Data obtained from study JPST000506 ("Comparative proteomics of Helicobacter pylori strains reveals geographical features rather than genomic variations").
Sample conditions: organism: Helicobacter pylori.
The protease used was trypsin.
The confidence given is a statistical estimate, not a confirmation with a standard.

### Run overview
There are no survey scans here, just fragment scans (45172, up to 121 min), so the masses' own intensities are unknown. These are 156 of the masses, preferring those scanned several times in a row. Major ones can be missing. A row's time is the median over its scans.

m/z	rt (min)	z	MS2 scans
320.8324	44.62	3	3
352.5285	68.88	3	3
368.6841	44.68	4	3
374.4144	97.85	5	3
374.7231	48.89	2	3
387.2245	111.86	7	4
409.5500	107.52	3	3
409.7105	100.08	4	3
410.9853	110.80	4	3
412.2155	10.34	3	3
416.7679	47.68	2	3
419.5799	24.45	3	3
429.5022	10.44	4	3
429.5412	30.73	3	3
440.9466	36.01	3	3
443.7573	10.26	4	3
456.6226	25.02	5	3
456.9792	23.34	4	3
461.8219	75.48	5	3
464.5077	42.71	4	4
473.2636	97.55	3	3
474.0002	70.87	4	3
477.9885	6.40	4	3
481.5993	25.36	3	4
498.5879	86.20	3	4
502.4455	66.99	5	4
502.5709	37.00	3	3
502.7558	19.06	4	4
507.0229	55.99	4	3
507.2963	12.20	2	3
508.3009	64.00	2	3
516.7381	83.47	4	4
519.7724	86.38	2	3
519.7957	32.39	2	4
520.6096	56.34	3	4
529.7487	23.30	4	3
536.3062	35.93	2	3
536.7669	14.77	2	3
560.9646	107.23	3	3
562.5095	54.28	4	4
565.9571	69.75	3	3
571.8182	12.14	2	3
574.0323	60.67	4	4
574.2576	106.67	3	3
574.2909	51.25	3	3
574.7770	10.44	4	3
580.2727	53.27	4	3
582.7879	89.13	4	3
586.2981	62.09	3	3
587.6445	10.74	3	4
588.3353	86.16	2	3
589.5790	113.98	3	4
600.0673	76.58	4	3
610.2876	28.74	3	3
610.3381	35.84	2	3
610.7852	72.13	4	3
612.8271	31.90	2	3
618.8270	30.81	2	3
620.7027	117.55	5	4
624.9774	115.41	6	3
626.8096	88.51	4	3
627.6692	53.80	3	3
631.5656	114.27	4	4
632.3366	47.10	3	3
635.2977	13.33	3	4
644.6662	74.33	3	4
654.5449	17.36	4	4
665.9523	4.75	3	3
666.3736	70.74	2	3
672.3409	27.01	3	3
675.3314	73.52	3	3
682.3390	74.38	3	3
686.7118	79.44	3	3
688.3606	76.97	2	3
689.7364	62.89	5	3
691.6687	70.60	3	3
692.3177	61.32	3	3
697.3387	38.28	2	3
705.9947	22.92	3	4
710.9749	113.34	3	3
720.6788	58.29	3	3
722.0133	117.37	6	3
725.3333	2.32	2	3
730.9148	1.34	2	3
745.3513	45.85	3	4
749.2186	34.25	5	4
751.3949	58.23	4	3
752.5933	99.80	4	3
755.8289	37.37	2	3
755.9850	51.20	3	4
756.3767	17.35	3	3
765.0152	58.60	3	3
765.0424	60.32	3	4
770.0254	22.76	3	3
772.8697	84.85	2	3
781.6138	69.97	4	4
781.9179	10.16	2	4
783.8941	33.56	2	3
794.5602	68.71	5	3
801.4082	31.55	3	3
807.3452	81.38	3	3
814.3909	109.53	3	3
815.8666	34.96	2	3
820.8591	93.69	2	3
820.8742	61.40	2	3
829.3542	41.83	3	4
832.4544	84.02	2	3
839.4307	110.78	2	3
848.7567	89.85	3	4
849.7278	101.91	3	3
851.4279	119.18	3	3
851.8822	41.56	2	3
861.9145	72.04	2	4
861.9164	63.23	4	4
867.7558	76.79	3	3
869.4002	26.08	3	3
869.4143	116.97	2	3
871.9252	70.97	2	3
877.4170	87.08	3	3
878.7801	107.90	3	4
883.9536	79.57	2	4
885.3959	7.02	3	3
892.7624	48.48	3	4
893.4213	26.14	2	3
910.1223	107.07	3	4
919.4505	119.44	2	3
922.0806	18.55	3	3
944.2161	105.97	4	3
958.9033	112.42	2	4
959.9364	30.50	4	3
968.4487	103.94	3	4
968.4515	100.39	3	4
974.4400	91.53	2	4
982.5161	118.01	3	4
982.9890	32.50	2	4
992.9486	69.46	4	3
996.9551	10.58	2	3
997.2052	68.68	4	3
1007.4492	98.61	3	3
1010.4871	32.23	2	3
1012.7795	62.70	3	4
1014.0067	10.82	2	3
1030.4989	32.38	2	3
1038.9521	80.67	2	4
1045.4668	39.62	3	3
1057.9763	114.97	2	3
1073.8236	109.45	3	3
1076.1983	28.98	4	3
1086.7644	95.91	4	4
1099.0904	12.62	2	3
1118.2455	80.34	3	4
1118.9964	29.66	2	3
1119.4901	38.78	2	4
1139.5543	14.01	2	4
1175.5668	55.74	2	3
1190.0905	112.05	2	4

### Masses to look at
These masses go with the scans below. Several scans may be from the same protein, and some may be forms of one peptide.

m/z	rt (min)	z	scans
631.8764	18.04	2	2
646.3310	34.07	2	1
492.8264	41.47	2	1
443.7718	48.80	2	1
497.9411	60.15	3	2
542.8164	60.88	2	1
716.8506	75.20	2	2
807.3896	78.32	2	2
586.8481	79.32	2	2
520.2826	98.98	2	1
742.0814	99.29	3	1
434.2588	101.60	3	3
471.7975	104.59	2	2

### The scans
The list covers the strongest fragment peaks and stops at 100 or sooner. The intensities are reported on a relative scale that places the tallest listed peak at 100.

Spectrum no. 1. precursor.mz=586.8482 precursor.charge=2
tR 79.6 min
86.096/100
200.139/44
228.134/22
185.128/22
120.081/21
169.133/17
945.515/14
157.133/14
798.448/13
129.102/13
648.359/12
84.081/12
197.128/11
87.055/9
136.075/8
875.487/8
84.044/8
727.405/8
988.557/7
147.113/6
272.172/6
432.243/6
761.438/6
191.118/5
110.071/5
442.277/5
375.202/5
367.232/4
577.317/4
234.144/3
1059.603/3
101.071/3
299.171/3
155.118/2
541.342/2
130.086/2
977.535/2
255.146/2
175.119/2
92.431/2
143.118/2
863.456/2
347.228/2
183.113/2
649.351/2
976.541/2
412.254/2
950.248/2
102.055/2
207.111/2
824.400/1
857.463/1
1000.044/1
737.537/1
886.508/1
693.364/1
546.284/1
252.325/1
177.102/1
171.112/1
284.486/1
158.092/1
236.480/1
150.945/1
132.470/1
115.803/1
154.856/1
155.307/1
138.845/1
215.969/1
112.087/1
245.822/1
Fragment ions: 147.113 is y1 | 234.144 is y2 | 347.228 is y3 | 577.317 is y5 | 648.359 is y6 | 761.438 is y7 | 875.487 is y8 | 988.557 is y9 | 1059.603 is y10 | 185.128 is b2 | 412.254 is b4 | 129.102 is y1-H2O | 130.086 is y1-NH3 | 857.463 is y8-H2O | 157.133 is a2 | 299.171 is int. ALN | 84.044 is immonium E-H2O | 84.081 is immonium K-NH3 | 86.096 is immonium L/I | 87.055 is immonium N | 102.055 is immonium E
Match: IALNIATELSK
Confidence in the match: 99%
Alternative assignments: none
Source protein: Membrane protein (AA977_01415, A0A1A9HDM2)

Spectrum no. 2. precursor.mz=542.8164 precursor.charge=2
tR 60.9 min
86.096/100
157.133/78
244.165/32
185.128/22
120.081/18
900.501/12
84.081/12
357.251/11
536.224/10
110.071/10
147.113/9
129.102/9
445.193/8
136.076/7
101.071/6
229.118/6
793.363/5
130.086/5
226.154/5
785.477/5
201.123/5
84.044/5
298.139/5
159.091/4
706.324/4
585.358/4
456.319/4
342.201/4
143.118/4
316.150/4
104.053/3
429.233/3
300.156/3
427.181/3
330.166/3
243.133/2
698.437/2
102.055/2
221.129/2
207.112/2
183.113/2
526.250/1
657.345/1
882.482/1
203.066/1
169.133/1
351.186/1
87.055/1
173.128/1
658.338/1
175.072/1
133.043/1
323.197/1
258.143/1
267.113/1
Fragment ions: 147.113 is y1 | 244.165 is y2 | 357.251 is y3 | 456.319 is y4 | 585.358 is y5 | 698.437 is y6 | 785.477 is y7 | 900.501 is y8 | 185.128 is b2 | 300.156 is b3 | 129.102 is y1-H2O | 130.086 is y1-NH3 | 226.154 is y2-H2O | 882.482 is y8-H2O | 157.133 is a2 | 173.128 is int. SL-CO | 175.072 is int. DS-CO | 183.113 is int. SL-H2O | 201.123 is int. SL | 203.066 is int. DS | 229.118 is int. LD | 243.133 is int. LE | 298.139 is int. LDS-H2O | 316.150 is int. LDS | 330.166 is int. SLE | 342.201 is int. LEV | 429.233 is int. LDSL | 445.193 is int. DSLE | 84.044 is immonium E-H2O | 84.081 is immonium K-NH3 | 86.096 is immonium L/I | 102.055 is immonium E
Match: ALDSLEVLPK
Confidence in the match: 99%
Alternative assignments: none
Source protein: Type III pantothenate kinase (coaX, O25533)

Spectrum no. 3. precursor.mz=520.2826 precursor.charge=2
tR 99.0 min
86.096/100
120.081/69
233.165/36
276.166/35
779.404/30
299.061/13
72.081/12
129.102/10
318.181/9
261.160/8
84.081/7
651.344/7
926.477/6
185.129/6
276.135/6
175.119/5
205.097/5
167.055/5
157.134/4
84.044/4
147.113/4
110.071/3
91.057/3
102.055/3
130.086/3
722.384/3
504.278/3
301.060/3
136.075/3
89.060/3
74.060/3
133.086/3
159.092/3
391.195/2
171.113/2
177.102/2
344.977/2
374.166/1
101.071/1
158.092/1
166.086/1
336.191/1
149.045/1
Fragment ions: 175.119 is y1 | 276.166 is y2 | 391.195 is y3 | 504.278 is y4 | 651.344 is y5 | 722.384 is y6 | 779.404 is y7 | 926.477 is y8 | 261.160 is b2 | 318.181 is b3 | 158.092 is y1-NH3 | 374.166 is y3-NH3 | 233.165 is a2 | 177.102 is int. FG-CO | 205.097 is int. FG | 276.135 is int. FGA | 74.060 is immonium T | 86.096 is immonium L/I | 120.081 is immonium F
Match: LFGAFIDTR
Confidence in the match: 99%
Alternative assignments: none
Source protein: NADH-quinone oxidoreductase subunit N (nuoN, A0AAE7TRH1)

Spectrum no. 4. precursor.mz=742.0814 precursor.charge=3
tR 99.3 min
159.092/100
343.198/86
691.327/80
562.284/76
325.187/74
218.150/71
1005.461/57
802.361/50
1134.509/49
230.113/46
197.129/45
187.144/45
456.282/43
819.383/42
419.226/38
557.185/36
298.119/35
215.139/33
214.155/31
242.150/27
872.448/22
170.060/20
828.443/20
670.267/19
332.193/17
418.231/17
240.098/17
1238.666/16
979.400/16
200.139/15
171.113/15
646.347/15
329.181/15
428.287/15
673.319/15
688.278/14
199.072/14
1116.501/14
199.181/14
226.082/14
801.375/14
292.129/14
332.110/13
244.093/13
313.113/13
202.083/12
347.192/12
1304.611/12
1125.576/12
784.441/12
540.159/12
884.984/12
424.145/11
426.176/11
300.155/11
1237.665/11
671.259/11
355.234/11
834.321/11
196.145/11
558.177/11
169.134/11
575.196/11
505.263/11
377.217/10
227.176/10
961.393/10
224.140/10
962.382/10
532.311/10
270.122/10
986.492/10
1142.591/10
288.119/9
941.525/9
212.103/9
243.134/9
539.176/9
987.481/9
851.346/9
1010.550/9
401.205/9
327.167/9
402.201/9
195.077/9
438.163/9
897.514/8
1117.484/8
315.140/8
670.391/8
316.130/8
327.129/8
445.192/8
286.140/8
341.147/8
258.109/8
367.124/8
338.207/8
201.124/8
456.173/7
Fragment ions: 218.150 is y2 | 332.193 is y3 | 419.226 is y4 | 532.311 is y5 | 646.347 is y6 | 872.448 is y8 | 986.492 is y9 | 1142.591 is y10 | 828.443 is y15++ | 884.984 is y16++ | 941.525 is y17++ | 215.139 is b2 | 343.198 is b3 | 456.282 is b4 | 200.139 is y2-H2O | 201.124 is y2-NH3 | 402.201 is y4-NH3 | 1125.576 is y10-NH3 | 1237.665 is y11-H2O | 197.129 is b2-H2O | 325.187 is b3-H2O | 187.144 is a2 | 428.287 is a4 | 288.119 is int. GET | 300.155 is int. IGE | 341.147 is int. NPE | 355.234 is int. QLI | 401.205 is int. IGET | 987.481 is y9 isotope | 1238.666 is y11-H2O isotope
Match: LTQLIGETLIRNPENLSNAK
Confidence in the match: 50%
Alternative assignments: LTQLIGETLLRNPENLSNAK (50%)
The sequence fits with Ile and with Leu.
Source protein: Outer membrane protein HopI (BCM300_01094, A0A238GWC4)

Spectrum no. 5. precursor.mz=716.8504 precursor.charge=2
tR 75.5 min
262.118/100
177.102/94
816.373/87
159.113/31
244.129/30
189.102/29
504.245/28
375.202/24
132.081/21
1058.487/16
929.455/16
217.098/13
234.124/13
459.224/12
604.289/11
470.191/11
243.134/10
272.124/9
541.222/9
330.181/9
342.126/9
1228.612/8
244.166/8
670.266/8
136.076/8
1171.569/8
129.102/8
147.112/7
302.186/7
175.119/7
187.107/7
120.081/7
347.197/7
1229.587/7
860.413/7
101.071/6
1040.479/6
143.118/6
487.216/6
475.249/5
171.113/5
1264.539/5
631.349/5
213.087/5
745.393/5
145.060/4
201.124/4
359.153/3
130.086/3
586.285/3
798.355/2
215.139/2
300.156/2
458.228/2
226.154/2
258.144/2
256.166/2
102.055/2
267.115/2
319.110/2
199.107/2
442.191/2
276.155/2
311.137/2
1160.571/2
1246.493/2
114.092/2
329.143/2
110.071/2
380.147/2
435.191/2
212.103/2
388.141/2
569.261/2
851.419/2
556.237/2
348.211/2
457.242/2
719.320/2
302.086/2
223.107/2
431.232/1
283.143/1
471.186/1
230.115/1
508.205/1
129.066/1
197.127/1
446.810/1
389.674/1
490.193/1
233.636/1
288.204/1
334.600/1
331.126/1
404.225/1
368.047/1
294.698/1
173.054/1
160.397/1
Fragment ions: 147.112 is y1 | 276.155 is y2 | 475.249 is y4 | 604.289 is y5 | 719.320 is y6 | 816.373 is y7 | 929.455 is y8 | 262.118 is b2 | 375.202 is b3 | 504.245 is b4 | 129.102 is y1-H2O | 130.086 is y1-NH3 | 258.144 is y2-H2O | 457.242 is y4-H2O | 458.228 is y4-NH3 | 798.355 is y7-H2O | 1040.479 is y9-H2O | 487.216 is b4-NH3 | 234.124 is a2 | 213.087 is int. PD | 215.139 is int. IE-CO | 243.134 is int. IE | 311.137 is int. EQA-H2O | 329.143 is int. EQA | 342.126 is int. PDE | 470.191 is int. PDEQ | 541.222 is int. PDEQA | 670.266 is int. PDEQAE | 101.071 is immonium Q | 102.055 is immonium E | 120.081 is immonium F | 471.186 is int. PDEQ isotope
Match: FNIEIPDEQAEK
Confidence in the match: 99%
Alternative assignments: none
Source protein: Acyl carrier protein (acpP, Q9ZLS1)

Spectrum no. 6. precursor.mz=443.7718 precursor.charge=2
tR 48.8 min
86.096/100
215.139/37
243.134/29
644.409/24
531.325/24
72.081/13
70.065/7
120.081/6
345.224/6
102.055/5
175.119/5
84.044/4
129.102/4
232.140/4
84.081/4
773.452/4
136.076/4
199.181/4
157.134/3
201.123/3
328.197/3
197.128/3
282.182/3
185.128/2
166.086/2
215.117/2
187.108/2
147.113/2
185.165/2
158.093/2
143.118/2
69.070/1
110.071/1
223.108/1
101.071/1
Fragment ions: 175.119 is y1 | 232.140 is y2 | 345.224 is y3 | 531.325 is y5 | 644.409 is y6 | 773.452 is y7 | 243.134 is b2 | 158.093 is y1-NH3 | 215.117 is y2-NH3 | 328.197 is y3-NH3 | 215.139 is a2 | 187.108 is int. SV | 201.123 is int. IS | 72.081 is immonium V | 84.044 is immonium E-H2O | 86.096 is immonium L/I | 102.055 is immonium E
Match: LEISVLGR
Confidence in the match: 99%
Alternative assignments: none
Source protein: Flagellar protein (B0X41_04745, A0AB36KFF1)

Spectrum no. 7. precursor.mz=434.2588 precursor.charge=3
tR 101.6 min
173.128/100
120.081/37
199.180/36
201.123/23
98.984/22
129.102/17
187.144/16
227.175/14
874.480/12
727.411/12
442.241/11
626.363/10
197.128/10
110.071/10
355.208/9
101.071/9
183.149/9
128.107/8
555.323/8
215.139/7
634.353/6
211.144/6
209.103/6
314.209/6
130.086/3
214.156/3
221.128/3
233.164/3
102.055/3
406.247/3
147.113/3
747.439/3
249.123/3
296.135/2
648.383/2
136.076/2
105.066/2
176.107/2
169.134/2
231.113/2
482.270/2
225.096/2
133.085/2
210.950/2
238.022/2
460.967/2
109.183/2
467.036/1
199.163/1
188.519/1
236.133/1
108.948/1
Fragment ions: 147.113 is y1 | 355.208 is y3 | 442.241 is y4 | 555.323 is y5 | 626.363 is y6 | 727.411 is y7 | 874.480 is y8 | 201.123 is b2 | 314.209 is b3 | 129.102 is y1-H2O | 130.086 is y1-NH3 | 173.128 is a2 | 199.180 is int. IL-CO | 209.103 is int. HA | 221.128 is int. FT-CO | 225.096 is int. SH | 227.175 is int. IL | 231.113 is int. FT-H2O | 249.123 is int. FT | 296.135 is int. SHA | 110.071 is immonium H | 120.081 is immonium F
Match: SILIFTAISHAK
Confidence in the match: 99%
Alternative assignments: none
Source protein: Uroporphyrinogen-III synthase (HG562_05995, A0AAE7TRF2)

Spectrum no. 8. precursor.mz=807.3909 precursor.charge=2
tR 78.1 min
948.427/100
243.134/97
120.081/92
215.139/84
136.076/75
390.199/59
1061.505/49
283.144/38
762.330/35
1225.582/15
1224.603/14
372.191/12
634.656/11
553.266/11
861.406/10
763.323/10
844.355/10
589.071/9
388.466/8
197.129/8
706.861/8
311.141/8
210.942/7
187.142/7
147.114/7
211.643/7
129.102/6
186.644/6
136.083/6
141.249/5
Fragment ions: 147.114 is y1 | 762.330 is y6 | 861.406 is y7 | 948.427 is y8 | 1061.505 is y9 | 243.134 is b2 | 390.199 is b3 | 553.266 is b4 | 1224.603 is b10 | 129.102 is y1-H2O | 844.355 is y7-NH3 | 372.191 is b3-H2O | 215.139 is a2 | 283.144 is int. FY-CO | 311.141 is int. FY | 120.081 is immonium F | 136.076 is immonium Y | 763.323 is y6 isotope
Match: EIFYISVNEENEK
Confidence in the match: 99%
Alternative assignments: none
Source protein: Type III pantothenate kinase (coaX, O25533)

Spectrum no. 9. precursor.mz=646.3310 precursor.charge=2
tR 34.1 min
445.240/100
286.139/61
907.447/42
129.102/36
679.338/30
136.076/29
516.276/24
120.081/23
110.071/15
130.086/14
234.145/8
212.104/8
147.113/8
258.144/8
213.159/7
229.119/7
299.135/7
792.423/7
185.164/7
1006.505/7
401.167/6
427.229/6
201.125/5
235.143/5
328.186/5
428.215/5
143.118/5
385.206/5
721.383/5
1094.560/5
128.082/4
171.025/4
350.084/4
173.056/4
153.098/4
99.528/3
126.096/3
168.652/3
Fragment ions: 147.113 is y1 | 234.145 is y2 | 445.240 is y4 | 516.276 is y5 | 679.338 is y6 | 792.423 is y7 | 907.447 is y8 | 173.056 is b2 | 286.139 is b3 | 385.206 is b4 | 129.102 is y1-H2O | 130.086 is y1-NH3 | 427.229 is y4-H2O | 428.215 is y4-NH3 | 258.144 is a3 | 185.164 is int. IV-CO | 201.125 is int. DI-CO | 212.104 is int. PN | 213.159 is int. IV | 229.119 is int. DI | 299.135 is int. PNS | 328.186 is int. DIV | 136.076 is immonium Y
Match: GDIVDIYAPNSK
Confidence in the match: 99%
Alternative assignments: none
Source protein: Transcription-repair-coupling factor (mfd, O26066)

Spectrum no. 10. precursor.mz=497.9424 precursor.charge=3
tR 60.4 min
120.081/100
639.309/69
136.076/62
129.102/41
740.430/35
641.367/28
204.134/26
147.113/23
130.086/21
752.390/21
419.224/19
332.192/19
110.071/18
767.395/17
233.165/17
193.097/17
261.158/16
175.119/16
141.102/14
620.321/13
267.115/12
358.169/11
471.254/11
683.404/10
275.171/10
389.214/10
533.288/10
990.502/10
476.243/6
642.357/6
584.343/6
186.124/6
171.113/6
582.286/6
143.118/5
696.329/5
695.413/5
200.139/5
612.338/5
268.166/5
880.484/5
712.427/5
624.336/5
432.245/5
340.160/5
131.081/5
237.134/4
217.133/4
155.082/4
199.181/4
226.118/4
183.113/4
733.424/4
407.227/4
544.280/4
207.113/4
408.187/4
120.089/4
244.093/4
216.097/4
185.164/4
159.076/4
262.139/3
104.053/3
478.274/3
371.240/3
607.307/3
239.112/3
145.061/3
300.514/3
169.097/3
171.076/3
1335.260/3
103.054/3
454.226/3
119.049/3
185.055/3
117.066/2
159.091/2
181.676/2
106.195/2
Fragment ions: 147.113 is y1 | 204.134 is y2 | 275.171 is y3 | 332.192 is y4 | 419.224 is y5 | 582.286 is y6 | 639.309 is y7 | 752.390 is y8 | 186.124 is b1 | 358.169 is b3 | 471.254 is b4 | 584.343 is b5 | 641.367 is b6 | 740.430 is b7 | 129.102 is y1-H2O | 130.086 is y1-NH3 | 226.118 is b2-NH3 | 340.160 is b3-H2O | 171.076 is b3-NH3++ | 454.226 is b4-NH3 | 624.336 is b6-NH3 | 712.427 is a7 | 117.066 is int. SG-CO | 143.118 is int. LG-CO | 145.061 is int. SG | 171.113 is int. LG | 216.097 is int. SGA | 136.076 is immonium Y
Match: [Carbamidomethyl]-KGDILGVIGYSGAGK
Confidence in the match: 65%
Alternative assignments: something else (35%)
Source protein: Methionine import ATP-binding protein MetN (metN, O26096), if the peptide is right

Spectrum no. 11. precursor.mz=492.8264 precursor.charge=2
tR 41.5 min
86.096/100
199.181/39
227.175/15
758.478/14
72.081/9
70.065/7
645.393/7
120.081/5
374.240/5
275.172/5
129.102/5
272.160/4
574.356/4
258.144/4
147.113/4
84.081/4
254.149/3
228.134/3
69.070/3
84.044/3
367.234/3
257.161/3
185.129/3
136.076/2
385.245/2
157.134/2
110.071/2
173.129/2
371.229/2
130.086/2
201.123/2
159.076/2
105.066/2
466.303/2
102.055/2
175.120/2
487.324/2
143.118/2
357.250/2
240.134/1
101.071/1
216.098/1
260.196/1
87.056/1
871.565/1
Fragment ions: 147.113 is y1 | 275.172 is y2 | 374.240 is y3 | 487.324 is y4 | 574.356 is y5 | 645.393 is y6 | 758.478 is y7 | 871.565 is y8 | 227.175 is b2 | 129.102 is y1-H2O | 130.086 is y1-NH3 | 257.161 is y2-H2O | 258.144 is y2-NH3 | 371.229 is y7-NH3++ | 199.181 is a2 | 157.134 is int. LA-CO | 159.076 is int. AS | 173.129 is int. SI-CO | 185.129 is int. LA | 201.123 is int. SI | 228.134 is int. VQ | 254.149 is int. LAS-H2O | 272.160 is int. LAS | 385.245 is int. ILAS | 72.081 is immonium V | 84.044 is immonium Q-NH3 | 84.081 is immonium K-NH3 | 86.096 is immonium L/I | 101.071 is immonium Q
Match: IILASIVQK
Confidence in the match: 99%
Alternative assignments: none
Source protein: Endolytic murein transglycosylase (mltG, A0AAE7P457)

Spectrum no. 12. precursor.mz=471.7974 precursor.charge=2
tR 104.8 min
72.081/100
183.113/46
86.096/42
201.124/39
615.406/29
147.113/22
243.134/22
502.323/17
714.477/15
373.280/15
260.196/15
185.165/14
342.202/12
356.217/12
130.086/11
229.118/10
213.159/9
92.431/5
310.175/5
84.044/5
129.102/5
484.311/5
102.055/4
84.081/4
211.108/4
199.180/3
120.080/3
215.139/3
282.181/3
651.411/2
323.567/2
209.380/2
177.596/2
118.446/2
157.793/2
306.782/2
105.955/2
Fragment ions: 147.113 is y1 | 260.196 is y2 | 373.280 is y3 | 502.323 is y4 | 615.406 is y5 | 714.477 is y6 | 229.118 is b2 | 129.102 is y1-H2O | 130.086 is y1-NH3 | 484.311 is y4-H2O | 211.108 is b2-H2O | 310.175 is b3-H2O | 102.055 is a1 | 201.124 is a2 | 185.165 is int. VL-CO | 213.159 is int. VL | 215.139 is int. LE-CO | 243.134 is int. LE | 342.202 is int. VLE | 356.217 is int. LEL | 72.081 is immonium V | 84.044 is immonium E-H2O | 84.081 is immonium K-NH3 | 86.096 is immonium L/I
Match: EVVLELLK
Confidence in the match: 99%
Alternative assignments: none
Source protein: Orotidine 5'-phosphate decarboxylase (pyrF, P56155)

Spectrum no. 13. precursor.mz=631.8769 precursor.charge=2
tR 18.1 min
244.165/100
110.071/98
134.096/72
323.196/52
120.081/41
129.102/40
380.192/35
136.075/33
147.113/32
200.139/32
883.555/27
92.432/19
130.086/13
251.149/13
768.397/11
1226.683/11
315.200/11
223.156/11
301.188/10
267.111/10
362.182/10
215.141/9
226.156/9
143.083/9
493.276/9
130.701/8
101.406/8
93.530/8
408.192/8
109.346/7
Fragment ions: 147.113 is y1 | 244.165 is y2 | 315.200 is y3 | 883.555 is y8 | 380.192 is b3 | 493.276 is b4 | 129.102 is y1-H2O | 130.086 is y1-NH3 | 226.156 is y2-H2O | 362.182 is b3-H2O | 215.141 is a2 | 223.156 is int. HL-CO | 251.149 is int. HL | 267.111 is int. EH | 110.071 is immonium H
Match: IEHLLQTLAPK
Confidence in the match: 99%
Alternative assignments: none
Source protein: Restriction endonuclease subunit S (EGW01_05415, A0A3N5CJ91)

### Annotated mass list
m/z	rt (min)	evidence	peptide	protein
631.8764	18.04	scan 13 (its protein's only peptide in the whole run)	IEHLLQTLAPK	Restriction endonuclease subunit S (A0A3N5CJ91) (rests on one peptide)
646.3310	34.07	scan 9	GDIVDIYAPNSK	mfd
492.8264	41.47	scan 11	IILASIVQK	mltG
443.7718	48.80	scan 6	LEISVLGR	Flagellar protein (A0AB36KFF1)
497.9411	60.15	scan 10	[Carbamidomethyl]-KGDILGVIGYSGAGK (uncertain)	metN, if the peptide is right
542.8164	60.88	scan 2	ALDSLEVLPK	coaX
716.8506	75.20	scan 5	FNIEIPDEQAEK	acpP
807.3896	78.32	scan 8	EIFYISVNEENEK	coaX
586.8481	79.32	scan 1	IALNIATELSK	Membrane protein (A0A1A9HDM2)
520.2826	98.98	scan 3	LFGAFIDTR	nuoN
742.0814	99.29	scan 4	LTQLIGETLIRNPENLSNAK (I or L uncertain)	Outer membrane protein HopI (A0A238GWC4)
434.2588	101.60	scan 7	SILIFTAISHAK	Uroporphyrinogen-III synthase (A0AAE7TRF2)
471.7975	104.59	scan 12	EVVLELLK	pyrF

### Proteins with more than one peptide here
- Scans 2 and 8: 2 peptides of Type III pantothenate kinase (coaX, O25533). These scans cover residues 47-59 and 146-155 of its 223 residues.